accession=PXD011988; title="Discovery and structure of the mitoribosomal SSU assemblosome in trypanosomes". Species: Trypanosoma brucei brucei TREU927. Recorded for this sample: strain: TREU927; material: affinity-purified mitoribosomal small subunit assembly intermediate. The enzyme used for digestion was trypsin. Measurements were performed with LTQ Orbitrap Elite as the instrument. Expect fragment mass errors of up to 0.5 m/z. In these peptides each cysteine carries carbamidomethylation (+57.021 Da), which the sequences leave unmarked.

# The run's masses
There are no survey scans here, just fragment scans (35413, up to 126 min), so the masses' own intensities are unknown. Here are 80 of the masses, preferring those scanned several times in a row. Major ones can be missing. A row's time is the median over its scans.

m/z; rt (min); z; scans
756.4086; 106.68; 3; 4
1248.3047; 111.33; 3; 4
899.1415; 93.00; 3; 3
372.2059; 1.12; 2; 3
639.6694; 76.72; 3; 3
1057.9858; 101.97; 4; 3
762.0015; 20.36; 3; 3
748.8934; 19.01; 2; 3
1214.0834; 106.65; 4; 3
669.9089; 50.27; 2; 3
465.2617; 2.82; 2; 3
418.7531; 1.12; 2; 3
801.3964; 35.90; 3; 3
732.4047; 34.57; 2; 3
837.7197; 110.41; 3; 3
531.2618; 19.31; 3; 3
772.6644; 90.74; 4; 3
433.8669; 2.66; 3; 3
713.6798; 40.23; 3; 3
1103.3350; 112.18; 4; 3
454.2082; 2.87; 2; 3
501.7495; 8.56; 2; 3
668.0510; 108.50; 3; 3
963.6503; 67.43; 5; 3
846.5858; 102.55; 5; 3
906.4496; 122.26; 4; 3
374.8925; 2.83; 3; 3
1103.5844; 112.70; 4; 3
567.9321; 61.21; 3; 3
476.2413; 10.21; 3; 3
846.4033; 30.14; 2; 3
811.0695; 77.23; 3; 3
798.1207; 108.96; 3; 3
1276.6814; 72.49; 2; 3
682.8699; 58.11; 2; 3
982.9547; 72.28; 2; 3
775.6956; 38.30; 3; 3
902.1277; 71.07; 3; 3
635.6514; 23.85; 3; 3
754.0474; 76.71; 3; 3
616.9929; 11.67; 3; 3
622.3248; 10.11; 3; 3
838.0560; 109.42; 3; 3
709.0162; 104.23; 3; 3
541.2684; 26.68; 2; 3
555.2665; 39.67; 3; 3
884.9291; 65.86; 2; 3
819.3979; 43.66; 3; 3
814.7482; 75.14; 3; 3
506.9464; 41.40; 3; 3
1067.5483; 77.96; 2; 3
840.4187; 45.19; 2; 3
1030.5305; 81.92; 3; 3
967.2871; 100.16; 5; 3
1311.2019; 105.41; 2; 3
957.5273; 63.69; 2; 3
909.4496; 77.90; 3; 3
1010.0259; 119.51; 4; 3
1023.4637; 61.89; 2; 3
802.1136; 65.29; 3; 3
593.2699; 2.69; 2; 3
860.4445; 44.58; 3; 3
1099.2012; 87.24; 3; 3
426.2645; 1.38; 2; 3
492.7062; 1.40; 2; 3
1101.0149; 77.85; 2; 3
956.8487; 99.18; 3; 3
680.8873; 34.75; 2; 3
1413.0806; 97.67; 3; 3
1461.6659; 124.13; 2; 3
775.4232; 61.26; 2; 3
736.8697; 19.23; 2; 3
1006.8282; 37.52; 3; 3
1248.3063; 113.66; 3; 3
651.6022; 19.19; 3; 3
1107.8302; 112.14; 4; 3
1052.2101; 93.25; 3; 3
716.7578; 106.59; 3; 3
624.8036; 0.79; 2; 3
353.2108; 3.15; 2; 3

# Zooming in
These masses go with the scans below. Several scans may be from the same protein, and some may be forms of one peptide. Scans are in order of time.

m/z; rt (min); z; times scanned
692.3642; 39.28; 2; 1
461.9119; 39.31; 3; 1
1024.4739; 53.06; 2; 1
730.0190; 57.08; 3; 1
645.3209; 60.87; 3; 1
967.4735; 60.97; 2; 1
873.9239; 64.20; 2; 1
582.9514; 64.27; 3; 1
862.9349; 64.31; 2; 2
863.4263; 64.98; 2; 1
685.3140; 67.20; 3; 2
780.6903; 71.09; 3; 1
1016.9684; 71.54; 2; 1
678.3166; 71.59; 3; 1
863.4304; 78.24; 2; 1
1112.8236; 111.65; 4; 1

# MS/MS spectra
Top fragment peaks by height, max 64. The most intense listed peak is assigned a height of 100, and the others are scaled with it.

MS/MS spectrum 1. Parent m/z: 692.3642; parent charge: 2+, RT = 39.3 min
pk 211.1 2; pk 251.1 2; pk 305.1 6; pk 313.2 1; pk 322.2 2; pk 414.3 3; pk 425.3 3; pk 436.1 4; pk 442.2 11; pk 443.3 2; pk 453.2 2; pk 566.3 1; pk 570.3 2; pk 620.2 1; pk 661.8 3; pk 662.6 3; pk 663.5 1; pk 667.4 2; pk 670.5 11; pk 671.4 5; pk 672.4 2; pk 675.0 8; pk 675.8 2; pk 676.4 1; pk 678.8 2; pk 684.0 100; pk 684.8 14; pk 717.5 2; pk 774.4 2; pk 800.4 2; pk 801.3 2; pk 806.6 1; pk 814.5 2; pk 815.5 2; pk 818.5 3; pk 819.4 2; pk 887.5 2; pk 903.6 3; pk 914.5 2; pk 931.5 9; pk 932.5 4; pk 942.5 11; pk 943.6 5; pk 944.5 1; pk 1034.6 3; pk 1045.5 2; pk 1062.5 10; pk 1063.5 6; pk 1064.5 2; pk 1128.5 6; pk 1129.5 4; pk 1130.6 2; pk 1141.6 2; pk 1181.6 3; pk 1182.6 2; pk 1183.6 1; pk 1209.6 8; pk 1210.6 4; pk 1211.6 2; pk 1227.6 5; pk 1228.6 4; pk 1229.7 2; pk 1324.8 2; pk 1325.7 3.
Likeliest peptide: RVGEQFTLMFR (99%)
Peak labels: 453.2 (y3), 566.3 (y4), 667.4 (y5), 814.5 (y6), 942.5 (y7), 1128.5 (y9), 1227.6 (y10), 442.2 (b4), 570.3 (b5), 818.5 (b7), 931.5 (b8), 1062.5 (b9), 305.1 (y2-NH3), 436.1 (y3-NH3), 425.3 (b4-NH3), 800.4 (b7-H2O), 801.3 (b7-NH3), 414.3 (a4), 1034.6 (a9), 1181.6 (a10), 443.3 (b4+i), 819.4 (b7+i), 932.5 (b8+i), 943.6 (y7+i), 1063.5 (b9+i), 1129.5 (y9+i), 1228.6 (y10+i)

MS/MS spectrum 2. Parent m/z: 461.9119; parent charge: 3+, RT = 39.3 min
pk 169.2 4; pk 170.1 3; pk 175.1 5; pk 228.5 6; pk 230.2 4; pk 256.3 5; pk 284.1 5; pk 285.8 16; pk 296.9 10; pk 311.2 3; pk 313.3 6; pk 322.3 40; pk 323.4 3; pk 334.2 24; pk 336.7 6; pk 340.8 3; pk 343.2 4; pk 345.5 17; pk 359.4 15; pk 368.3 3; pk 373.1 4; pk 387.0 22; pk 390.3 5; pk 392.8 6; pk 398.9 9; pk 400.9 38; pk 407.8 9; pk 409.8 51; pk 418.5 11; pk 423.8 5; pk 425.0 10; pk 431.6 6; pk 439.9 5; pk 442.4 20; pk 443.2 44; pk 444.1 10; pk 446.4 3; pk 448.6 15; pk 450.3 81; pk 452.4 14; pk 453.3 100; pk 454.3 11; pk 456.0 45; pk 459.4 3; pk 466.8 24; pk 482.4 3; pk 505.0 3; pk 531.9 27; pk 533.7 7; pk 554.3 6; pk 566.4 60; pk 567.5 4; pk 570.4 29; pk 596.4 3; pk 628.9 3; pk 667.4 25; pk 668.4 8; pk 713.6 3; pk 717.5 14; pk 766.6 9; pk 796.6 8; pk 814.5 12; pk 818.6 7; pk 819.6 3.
Same neutral mass as scan 1, at another charge and at about the same time. Shared peaks include scan 1's b4, b5, b7, y3, y4, y5 and y6.
Likeliest peptide: RVGEQFTLMFR (99%)
Peak labels: 175.1 (y1), 322.3 (y2), 453.3 (y3), 566.4 (y4), 667.4 (y5), 334.2 (y5^2), 814.5 (y6), 407.8 (y6^2), 256.3 (b2), 313.3 (b3), 442.4 (b4), 570.4 (b5), 285.8 (b5^2), 717.5 (b6), 359.4 (b6^2), 818.6 (b7), 409.8 (b7^2), 531.9 (b9^2), 398.9 (y6-H2O^2), 400.9 (b7-H2O^2), 456.0 (precursor-H2O^3), 454.3 (y3+i), 567.5 (y4+i), 668.4 (y5+i), 819.6 (b7+i)

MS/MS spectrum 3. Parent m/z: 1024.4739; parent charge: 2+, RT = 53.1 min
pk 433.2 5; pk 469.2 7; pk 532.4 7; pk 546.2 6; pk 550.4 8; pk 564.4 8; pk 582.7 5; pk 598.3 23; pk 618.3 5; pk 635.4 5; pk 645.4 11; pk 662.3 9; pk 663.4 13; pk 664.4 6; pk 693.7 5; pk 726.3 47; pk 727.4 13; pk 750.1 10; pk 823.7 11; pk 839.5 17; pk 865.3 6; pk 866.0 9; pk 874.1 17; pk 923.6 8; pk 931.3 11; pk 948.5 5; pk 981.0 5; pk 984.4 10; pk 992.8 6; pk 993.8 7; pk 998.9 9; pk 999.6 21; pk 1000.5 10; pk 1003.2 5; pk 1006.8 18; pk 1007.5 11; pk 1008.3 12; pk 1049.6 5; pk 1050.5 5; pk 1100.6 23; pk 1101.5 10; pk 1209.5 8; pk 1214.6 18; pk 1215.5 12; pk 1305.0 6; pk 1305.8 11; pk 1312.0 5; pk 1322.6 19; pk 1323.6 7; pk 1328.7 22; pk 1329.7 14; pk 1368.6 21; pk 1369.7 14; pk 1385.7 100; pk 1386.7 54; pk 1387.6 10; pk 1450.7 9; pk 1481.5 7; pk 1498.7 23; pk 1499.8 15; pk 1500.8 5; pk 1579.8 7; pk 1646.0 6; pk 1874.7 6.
Likeliest peptide: MAVTFIGNNTCIQEM[+15.9949]FR (99%)
Peak labels: 469.2 (y3), 598.3 (y4), 726.3 (y5), 839.5 (y6), 999.6 (y7), 1100.6 (y8), 1214.6 (y9), 1328.7 (y10), 1385.7 (y11), 1498.7 (y12), 750.1 (y12^2), 823.7 (y13^2), 874.1 (y14^2), 923.6 (y15^2), 550.4 (b5), 663.4 (b6), 948.5 (b9), 1049.6 (b10), 1209.5 (b11), 1322.6 (b12), 1450.7 (b13), 1579.8 (b14), 1368.6 (y11-NH3), 532.4 (b5-H2O), 645.4 (b6-H2O), 635.4 (a6), 664.4 (b6+i), 727.4 (y5+i), 1000.5 (y7+i), 1101.5 (y8+i), 1215.5 (y9+i), 1323.6 (b12+i), 1329.7 (y10+i), 1369.7 (y11-NH3+i), 1386.7 (y11+i), 1499.8 (y12+i)

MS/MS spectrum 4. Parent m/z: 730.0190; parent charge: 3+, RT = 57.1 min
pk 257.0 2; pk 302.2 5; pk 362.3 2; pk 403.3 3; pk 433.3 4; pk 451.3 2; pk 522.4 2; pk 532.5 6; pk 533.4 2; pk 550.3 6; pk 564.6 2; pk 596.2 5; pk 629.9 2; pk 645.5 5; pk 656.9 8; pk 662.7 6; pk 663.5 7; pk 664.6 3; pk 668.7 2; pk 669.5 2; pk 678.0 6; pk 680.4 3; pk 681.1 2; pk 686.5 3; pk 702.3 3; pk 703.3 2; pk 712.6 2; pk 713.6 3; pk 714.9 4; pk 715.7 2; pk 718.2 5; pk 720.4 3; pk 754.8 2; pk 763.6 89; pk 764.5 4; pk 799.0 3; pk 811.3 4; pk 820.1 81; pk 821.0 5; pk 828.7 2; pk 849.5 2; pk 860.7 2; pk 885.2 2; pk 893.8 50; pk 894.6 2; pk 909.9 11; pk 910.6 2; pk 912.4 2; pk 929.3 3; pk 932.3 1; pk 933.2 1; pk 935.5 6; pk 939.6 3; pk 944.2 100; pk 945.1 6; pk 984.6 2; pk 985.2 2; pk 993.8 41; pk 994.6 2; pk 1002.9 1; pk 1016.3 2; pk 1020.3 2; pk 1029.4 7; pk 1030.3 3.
Against scan 3, the neutral mass is about 140.10 Da heavier. The peaks in common include scan 3's b5 and b6. Moved by the same mass, divided by the ion's charge: that scan's y12^2 to 820.1 (y13^2 here), y13^2 to 893.8 (y14^2 here), y14^2 to 944.2 (y15^2 here), y15^2 to 993.8 (y16^2 here).
Likeliest peptide: MAVTFIGNNTCIQEMFRR (99%)
Peak labels: 678.0 (y10^2), 763.6 (y12^2), 820.1 (y13^2), 893.8 (y14^2), 944.2 (y15^2), 993.8 (y16^2), 302.2 (b3), 403.3 (b4), 550.3 (b5), 663.5 (b6), 645.5 (b6-H2O), 664.6 (b6+i)

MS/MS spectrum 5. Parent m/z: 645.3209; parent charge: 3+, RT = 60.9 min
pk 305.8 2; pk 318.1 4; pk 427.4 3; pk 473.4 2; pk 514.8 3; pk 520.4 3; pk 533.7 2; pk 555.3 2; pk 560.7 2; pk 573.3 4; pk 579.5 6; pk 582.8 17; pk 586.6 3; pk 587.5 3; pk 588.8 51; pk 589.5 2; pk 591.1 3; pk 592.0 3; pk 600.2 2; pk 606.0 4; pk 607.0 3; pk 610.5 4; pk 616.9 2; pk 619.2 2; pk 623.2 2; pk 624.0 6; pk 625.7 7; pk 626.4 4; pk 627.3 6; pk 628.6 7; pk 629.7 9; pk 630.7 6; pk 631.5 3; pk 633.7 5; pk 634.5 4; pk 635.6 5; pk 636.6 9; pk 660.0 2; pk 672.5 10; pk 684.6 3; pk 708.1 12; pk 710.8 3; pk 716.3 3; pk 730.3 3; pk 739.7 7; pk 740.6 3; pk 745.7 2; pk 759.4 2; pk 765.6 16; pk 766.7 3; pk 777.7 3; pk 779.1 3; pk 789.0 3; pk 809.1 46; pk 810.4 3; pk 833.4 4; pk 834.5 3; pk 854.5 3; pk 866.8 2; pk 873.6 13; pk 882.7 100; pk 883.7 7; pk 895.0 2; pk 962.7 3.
Likeliest peptide: GIFSDASVEASVHQLMSR (99%)
Peak labels: 672.5 (y12^2), 708.1 (y13^2), 765.6 (y14^2), 809.1 (y15^2), 882.7 (y16^2), 588.8 (y16^3), 318.1 (b3), 873.6 (y16-H2O^2)

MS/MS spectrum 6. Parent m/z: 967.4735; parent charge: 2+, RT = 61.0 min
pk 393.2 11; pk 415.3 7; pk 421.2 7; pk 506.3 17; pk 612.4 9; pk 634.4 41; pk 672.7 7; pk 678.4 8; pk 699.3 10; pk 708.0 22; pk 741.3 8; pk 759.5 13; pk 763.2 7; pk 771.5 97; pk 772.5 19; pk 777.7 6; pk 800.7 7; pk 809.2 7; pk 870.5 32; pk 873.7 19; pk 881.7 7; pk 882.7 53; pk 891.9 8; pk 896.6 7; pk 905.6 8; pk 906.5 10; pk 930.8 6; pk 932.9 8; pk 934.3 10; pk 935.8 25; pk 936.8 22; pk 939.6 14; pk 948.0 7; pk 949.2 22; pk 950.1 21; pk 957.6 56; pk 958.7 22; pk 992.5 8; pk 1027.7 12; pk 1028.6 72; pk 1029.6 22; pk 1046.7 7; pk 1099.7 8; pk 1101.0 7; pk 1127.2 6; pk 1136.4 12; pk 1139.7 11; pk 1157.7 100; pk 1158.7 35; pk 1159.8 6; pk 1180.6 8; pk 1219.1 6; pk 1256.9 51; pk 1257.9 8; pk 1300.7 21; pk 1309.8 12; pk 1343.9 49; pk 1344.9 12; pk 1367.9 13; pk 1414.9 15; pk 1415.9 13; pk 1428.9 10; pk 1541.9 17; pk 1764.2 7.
Same neutral mass as scan 5, in a different charge state and at about the same time. The peaks in common include that scan's y12^2, y13^2, y15^2 and y16^2.
Likeliest peptide: GIFSDASVEASVHQLMSR (99%)
Peak labels: 393.2 (y3), 506.3 (y4), 634.4 (y5), 771.5 (y6), 870.5 (y7), 957.6 (y8), 1028.6 (y9), 1157.7 (y10), 1256.9 (y11), 1343.9 (y12), 672.7 (y12^2), 1414.9 (y13), 708.0 (y13^2), 809.2 (y15^2), 882.7 (y16^2), 678.4 (b7), 777.7 (b8), 906.5 (b9), 1300.7 (b13), 1428.9 (b14), 1541.9 (b15), 1139.7 (y10-H2O), 873.7 (y16-H2O^2), 759.5 (b8-H2O), 1046.7 (b11-H2O), 772.5 (y6+i), 1029.6 (y9+i), 1158.7 (y10+i), 1257.9 (y11+i), 1344.9 (y12+i), 1415.9 (y13+i)

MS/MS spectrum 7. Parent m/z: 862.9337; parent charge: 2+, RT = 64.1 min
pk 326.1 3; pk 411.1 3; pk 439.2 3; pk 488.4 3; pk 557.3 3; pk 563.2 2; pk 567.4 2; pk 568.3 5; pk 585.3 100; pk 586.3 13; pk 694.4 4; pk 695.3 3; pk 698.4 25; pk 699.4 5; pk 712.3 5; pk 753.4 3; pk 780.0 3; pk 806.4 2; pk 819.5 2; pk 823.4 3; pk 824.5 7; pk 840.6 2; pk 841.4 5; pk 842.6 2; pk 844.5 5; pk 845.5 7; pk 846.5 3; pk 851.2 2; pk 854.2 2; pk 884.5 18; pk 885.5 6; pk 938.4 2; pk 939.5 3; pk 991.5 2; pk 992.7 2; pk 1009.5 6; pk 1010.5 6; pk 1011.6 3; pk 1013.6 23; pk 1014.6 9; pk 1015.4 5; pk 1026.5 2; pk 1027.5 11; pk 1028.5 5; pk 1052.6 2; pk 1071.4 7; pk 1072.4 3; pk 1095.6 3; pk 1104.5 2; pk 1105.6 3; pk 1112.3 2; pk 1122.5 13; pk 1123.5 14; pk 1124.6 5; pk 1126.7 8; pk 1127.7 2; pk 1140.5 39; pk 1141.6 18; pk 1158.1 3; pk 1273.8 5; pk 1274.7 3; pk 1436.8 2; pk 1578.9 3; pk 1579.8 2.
Likeliest peptide: NSSYFIEWIPNNIK (99%)
Peak labels: 488.4 (y4), 585.3 (y5), 698.4 (y6), 884.5 (y7), 1013.6 (y8), 1126.7 (y9), 1273.8 (y10), 1436.8 (y11), 712.3 (b6), 841.4 (b7), 1027.5 (b8), 1140.5 (b9), 1578.9 (b13), 567.4 (y5-H2O), 568.3 (y5-NH3), 694.4 (b6-H2O), 823.4 (b7-H2O), 824.5 (b7-NH3), 1009.5 (b8-H2O), 1010.5 (b8-NH3), 1122.5 (b9-H2O), 1123.5 (b9-NH3), 586.3 (y5+i), 699.4 (y6+i), 885.5 (y7+i), 1011.6 (b8-NH3+i), 1014.6 (y8+i), 1028.5 (b8+i), 1124.6 (b9-NH3+i), 1127.7 (y9+i), 1141.6 (b9+i), 1274.7 (y10+i), 1579.8 (b13+i)

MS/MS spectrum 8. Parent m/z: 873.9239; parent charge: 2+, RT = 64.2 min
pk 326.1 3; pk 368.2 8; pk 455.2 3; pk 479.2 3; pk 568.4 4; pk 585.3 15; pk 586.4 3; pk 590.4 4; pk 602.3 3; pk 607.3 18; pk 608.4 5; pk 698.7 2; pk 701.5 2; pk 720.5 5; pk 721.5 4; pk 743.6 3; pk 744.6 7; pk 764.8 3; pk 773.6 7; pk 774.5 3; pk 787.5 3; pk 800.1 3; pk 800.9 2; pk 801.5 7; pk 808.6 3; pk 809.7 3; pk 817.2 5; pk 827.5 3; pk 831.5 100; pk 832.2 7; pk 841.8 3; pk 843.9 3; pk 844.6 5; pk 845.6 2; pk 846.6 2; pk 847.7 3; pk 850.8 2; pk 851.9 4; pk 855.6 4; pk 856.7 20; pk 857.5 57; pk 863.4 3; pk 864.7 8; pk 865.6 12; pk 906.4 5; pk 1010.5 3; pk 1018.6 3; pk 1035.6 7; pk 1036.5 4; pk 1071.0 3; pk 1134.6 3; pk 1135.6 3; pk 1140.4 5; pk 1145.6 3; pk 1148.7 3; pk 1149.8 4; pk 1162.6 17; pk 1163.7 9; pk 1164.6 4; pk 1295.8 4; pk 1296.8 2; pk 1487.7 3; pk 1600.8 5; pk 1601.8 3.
Relative to scan 7, the neutral mass is about 21.98 Da heavier. The peaks in common include scan 7's y5. Moved by the same mass: scan 7's b7 to 863.4, b9 to 1162.6, b13 to 1600.8, y8 to 1035.6, y9 to 1148.7.
Likeliest peptide: NSSYFIEWIPNNIK with a sodium ion in place of a proton (+21.982 Da) (unlocalised) (90%)
Peak labels: 585.3 (y5), 1035.6 (y8), 1148.7 (y9), 1295.8 (y10), 863.4 (b7), 1162.6 (b9), 1487.7 (b12), 1600.8 (b13), 568.4 (y5-NH3), 1145.6 (b9-NH3), 586.4 (y5+i), 1036.5 (y8+i), 1163.7 (b9+i), 1296.8 (y10+i), 1601.8 (b13+i)

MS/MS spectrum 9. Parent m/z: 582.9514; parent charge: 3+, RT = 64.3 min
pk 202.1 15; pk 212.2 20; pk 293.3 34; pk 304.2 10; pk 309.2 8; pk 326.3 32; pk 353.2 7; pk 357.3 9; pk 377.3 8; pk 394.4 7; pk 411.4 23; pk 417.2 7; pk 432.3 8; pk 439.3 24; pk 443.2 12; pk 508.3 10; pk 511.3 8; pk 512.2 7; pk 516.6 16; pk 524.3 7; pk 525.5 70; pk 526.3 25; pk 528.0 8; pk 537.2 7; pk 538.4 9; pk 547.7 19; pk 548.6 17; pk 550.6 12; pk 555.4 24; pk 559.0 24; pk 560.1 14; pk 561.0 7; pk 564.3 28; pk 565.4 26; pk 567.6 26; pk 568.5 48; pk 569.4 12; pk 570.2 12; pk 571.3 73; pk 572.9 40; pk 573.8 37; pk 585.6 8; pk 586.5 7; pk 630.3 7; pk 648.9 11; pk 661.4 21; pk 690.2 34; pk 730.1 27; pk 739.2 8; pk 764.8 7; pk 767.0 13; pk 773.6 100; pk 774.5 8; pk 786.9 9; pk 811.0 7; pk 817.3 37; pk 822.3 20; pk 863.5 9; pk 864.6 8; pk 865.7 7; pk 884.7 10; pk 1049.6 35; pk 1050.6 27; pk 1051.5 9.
Likeliest peptide: unknown

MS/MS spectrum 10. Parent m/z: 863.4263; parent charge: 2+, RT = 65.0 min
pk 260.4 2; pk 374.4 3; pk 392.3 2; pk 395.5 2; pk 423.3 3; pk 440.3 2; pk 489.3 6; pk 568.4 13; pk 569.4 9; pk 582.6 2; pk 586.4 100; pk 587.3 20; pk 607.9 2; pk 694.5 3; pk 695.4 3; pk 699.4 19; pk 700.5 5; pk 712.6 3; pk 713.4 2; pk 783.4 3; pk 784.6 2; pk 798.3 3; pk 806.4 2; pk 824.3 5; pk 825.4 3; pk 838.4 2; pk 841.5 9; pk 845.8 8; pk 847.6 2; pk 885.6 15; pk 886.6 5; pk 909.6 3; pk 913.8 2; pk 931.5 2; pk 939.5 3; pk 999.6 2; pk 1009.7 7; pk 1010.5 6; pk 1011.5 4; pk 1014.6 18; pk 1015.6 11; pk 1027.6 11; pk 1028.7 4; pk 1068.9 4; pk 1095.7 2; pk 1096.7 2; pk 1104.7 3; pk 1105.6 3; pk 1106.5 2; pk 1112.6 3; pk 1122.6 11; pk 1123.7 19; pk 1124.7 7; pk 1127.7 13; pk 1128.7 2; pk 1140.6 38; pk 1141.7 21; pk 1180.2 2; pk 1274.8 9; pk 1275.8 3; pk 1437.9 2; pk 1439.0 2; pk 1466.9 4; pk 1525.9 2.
Against scan 7, the neutral mass is about 0.99 Da heavier. The peaks in common include scan 7's b7, b8 and b9.
Likeliest peptide: NSSYFIEWIPN[+0.9840]NIK (60%); else NSSYFIEWIPNN[+0.9840]IK (35%)
Positional isomers that this scan does not fully resolve.
Peak labels, taking the likeliest candidate: 260.4 (y2), 374.4 (y3), 489.3 (y4), 586.4 (y5), 699.4 (y6), 885.6 (y7), 1014.6 (y8), 1127.7 (y9), 1274.8 (y10), 841.5 (b7), 1027.6 (b8), 1140.6 (b9), 1466.9 (b12), 568.4 (y5-H2O), 694.5 (b6-H2O), 695.4 (b6-NH3), 1009.7 (b8-H2O), 1122.6 (b9-H2O), 1123.7 (b9-NH3), 999.6 (a8), 1112.6 (a9), 587.3 (y5+i), 700.5 (y6+i), 886.6 (y7+i), 1015.6 (y8+i), 1028.7 (b8+i), 1124.7 (b9-NH3+i), 1128.7 (y9+i), 1141.7 (b9+i), 1275.8 (y10+i)

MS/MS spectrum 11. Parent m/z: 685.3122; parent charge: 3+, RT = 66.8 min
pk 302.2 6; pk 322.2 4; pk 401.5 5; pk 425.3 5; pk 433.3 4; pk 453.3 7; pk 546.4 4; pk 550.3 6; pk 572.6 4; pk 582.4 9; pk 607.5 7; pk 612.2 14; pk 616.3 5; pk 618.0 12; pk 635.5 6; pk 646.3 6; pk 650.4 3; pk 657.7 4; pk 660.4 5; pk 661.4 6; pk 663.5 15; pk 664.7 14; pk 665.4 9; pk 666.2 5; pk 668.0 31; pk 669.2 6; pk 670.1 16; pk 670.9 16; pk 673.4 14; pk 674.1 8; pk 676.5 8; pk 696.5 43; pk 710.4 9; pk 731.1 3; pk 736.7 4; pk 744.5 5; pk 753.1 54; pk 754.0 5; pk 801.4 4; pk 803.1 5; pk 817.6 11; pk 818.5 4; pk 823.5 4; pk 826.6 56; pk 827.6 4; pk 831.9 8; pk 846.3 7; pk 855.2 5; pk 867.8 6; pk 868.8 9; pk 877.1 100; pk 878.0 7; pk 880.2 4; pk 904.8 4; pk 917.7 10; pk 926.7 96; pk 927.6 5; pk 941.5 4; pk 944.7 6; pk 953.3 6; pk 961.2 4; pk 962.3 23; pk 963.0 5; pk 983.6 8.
Likeliest peptide: unassigned

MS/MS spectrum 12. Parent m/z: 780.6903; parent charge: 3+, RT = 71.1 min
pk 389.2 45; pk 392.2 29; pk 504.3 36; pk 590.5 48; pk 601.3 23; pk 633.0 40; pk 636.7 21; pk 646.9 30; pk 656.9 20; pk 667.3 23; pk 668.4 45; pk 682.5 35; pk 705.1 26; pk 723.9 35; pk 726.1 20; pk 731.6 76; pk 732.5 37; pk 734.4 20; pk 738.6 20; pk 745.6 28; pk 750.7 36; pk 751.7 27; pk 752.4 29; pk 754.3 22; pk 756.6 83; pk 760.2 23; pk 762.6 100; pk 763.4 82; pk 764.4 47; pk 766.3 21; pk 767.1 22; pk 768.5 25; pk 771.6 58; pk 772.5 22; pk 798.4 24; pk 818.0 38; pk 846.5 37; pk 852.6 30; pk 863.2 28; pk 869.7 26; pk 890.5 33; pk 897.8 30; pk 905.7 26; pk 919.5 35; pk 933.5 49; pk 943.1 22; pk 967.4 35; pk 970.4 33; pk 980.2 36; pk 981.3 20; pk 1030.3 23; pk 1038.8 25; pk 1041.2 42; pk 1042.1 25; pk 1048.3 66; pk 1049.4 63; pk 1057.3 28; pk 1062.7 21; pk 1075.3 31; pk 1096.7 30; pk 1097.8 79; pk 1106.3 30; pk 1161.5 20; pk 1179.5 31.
Likeliest peptide: unassigned

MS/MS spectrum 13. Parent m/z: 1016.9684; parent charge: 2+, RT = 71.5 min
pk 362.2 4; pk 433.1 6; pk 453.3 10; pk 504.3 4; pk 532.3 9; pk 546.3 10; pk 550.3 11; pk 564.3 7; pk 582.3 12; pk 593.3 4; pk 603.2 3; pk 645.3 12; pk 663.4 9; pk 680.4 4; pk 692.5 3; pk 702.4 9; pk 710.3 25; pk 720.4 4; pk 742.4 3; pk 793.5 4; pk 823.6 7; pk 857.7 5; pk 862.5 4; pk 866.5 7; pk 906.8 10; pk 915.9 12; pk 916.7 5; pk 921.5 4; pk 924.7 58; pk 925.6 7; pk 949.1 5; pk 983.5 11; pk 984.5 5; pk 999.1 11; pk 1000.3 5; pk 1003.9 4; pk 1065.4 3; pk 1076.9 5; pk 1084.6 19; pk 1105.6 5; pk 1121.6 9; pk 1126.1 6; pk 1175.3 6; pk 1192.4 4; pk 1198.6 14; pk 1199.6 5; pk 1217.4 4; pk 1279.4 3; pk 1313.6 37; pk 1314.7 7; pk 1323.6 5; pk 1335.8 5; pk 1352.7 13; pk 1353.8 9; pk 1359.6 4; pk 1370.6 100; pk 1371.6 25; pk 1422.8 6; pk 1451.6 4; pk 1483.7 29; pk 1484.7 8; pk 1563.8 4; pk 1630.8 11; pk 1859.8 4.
Likeliest peptide: MAVTFIGN[+0.9840]NTCIQEMFR (50%); else MAVTFIGNN[+0.9840]TCIQEMFR (50%)
Positional isomers that this scan does not fully resolve.
Peak labels, taking the likeliest candidate: 453.3 (y3), 582.3 (y4), 710.3 (y5), 823.6 (y6), 983.5 (y7), 1084.6 (y8), 1198.6 (y9), 1313.6 (y10), 1370.6 (y11), 1483.7 (y12), 742.4 (y12^2), 1630.8 (y13), 866.5 (y14^2), 915.9 (y15^2), 550.3 (b5), 663.4 (b6), 720.4 (b7), 1323.6 (b12), 1451.6 (b13), 564.3 (y4-H2O), 532.3 (b5-H2O), 645.3 (b6-H2O), 702.4 (b7-H2O), 1563.8 (b14-NH3), 921.5 (a9), 984.5 (y7+i), 1199.6 (y9+i), 1314.7 (y10+i), 1371.6 (y11+i), 1484.7 (y12+i)

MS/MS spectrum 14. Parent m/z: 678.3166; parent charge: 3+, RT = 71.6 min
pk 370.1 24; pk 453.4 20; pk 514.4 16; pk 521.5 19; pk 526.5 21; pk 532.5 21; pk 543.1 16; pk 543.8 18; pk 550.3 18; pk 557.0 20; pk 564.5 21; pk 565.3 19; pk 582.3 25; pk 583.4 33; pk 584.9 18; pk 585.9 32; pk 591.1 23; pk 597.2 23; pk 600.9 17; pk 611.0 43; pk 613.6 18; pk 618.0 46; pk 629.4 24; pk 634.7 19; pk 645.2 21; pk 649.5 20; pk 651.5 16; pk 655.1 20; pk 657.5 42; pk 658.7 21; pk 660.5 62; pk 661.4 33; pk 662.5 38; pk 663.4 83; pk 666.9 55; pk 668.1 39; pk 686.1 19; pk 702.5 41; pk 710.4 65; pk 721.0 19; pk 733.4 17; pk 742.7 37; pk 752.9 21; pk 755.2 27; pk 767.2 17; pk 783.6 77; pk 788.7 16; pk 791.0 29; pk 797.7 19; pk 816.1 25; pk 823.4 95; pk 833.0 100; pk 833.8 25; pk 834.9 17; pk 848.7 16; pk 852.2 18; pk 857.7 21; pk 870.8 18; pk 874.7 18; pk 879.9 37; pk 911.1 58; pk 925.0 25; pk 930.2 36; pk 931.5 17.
Compared with scan 3, the neutral mass is about 15.01 Da lighter. Shared peaks include scan 3's b5 and b6. Moved by the same mass, divided by the ion's charge: scan 3's y12^2 to 742.7, y13^2 to 816.1.
Likeliest peptide: MAVTFIGNN[+0.9840]TCIQEMFR (60%); else MAVTFIGN[+0.9840]NTCIQEMFR (40%)
Positional isomers that this scan does not fully resolve.
Peak labels, taking the likeliest candidate: 453.4 (y3), 582.3 (y4), 710.4 (y5), 823.4 (y6), 543.1 (y8^2), 657.5 (y10^2), 686.1 (y11^2), 742.7 (y12^2), 816.1 (y13^2), 550.3 (b5), 663.4 (b6), 662.5 (b12^2), 791.0 (b14^2), 930.2 (b16^2)

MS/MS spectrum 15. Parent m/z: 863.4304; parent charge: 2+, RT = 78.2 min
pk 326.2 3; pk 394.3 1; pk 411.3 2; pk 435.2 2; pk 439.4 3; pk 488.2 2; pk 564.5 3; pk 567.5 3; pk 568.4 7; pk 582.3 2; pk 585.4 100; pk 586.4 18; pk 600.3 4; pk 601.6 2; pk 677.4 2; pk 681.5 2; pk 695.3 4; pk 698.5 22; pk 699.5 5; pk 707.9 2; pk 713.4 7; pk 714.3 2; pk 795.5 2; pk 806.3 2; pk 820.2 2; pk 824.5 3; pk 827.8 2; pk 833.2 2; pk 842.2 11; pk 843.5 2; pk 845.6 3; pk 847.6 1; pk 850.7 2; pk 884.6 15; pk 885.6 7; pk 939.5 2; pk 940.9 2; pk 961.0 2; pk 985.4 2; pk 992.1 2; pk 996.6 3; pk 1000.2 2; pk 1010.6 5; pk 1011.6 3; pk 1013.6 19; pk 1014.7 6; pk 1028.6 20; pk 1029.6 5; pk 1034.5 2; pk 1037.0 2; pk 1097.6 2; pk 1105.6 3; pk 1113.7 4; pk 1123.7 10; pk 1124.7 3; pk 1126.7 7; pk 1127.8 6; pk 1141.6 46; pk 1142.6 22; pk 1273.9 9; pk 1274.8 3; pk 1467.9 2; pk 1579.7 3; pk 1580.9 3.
Compared with scan 7, the neutral mass is about 0.99 Da heavier. Recurring here: that scan's y5, y6, y7, y8, y9 and y10.
Likeliest peptide: N[+0.9840]SSYFIEWIPNNIK (95%)
Peak labels: 585.4 (y5), 698.5 (y6), 884.6 (y7), 1013.6 (y8), 1126.7 (y9), 1273.9 (y10), 600.3 (b5), 713.4 (b6), 1028.6 (b8), 1141.6 (b9), 1579.7 (b13), 567.5 (y5-H2O), 568.4 (y5-NH3), 681.5 (y6-NH3), 996.6 (y8-NH3), 435.2 (b4-H2O), 582.3 (b5-H2O), 695.3 (b6-H2O), 824.5 (b7-H2O), 1010.6 (b8-H2O), 1123.7 (b9-H2O), 586.4 (y5+i), 699.5 (y6+i), 714.3 (b6+i), 885.6 (y7+i), 1014.7 (y8+i), 1029.6 (b8+i), 1127.8 (y9+i), 1142.6 (b9+i), 1274.8 (y10+i)

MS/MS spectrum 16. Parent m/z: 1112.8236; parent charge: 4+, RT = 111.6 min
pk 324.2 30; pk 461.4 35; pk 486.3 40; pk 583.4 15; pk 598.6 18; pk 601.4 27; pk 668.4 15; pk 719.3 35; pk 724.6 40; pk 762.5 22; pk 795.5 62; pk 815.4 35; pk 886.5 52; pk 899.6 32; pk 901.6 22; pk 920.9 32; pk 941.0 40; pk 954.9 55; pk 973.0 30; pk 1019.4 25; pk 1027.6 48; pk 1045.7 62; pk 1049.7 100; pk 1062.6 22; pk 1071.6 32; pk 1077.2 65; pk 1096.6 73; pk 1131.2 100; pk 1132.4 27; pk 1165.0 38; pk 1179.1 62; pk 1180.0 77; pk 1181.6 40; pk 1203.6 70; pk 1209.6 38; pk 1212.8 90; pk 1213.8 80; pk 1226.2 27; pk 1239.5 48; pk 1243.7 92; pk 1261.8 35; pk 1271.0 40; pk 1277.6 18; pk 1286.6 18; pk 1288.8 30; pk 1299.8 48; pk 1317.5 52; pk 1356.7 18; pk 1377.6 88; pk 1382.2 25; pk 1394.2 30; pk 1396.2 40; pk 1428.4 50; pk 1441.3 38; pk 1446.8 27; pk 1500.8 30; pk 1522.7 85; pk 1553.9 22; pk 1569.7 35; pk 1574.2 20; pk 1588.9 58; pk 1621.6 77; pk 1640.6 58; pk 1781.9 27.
Likeliest peptide: not identified

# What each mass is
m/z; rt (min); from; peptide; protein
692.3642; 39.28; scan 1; RVGEQFTLMFR; Tubulin beta chain (Q4GYY6)
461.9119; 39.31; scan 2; RVGEQFTLMFR; Tubulin beta chain (Q4GYY6)
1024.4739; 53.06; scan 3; MAVTFIGNNTCIQEM[+15.9949]FR; Tubulin beta chain (Q4GYY6)
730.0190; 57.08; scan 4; MAVTFIGNNTCIQEMFRR; Tubulin beta chain (Q4GYY6)
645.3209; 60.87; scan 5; GIFSDASVEASVHQLMSR; NAD-specific glutamate dehydrogenase (Q38EX6)
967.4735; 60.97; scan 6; GIFSDASVEASVHQLMSR; NAD-specific glutamate dehydrogenase (Q38EX6)
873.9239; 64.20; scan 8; NSSYFIEWIPNNIK + a sodium ion in place of a proton (+21.982 Da) (site open); Tubulin beta chain (Q4GYY6)
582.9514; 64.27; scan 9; unassigned; -
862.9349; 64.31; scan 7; NSSYFIEWIPNNIK; Tubulin beta chain (Q4GYY6)
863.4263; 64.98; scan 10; NSSYFIEWIPN[+0.9840]NIK (site uncertain); Tubulin beta chain (Q4GYY6)
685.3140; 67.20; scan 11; unassigned; -
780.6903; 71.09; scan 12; unassigned; -
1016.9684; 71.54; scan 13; MAVTFIGN[+0.9840]NTCIQEMFR (site uncertain); Tubulin beta chain (Q4GYY6)
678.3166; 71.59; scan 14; MAVTFIGNN[+0.9840]TCIQEMFR (site uncertain); Tubulin beta chain (Q4GYY6)
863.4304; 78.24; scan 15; N[+0.9840]SSYFIEWIPNNIK; Tubulin beta chain (Q4GYY6)
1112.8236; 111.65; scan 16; unassigned; -

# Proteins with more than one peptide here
- Scans 1, 2, 3, 4, 7, 8, 10, 13, 14 and 15: 4 peptides of Tubulin beta chain (TB927.1.2330, Q4GYY6). These scans cover residues 337-350 and 363-390 of its 442 residues.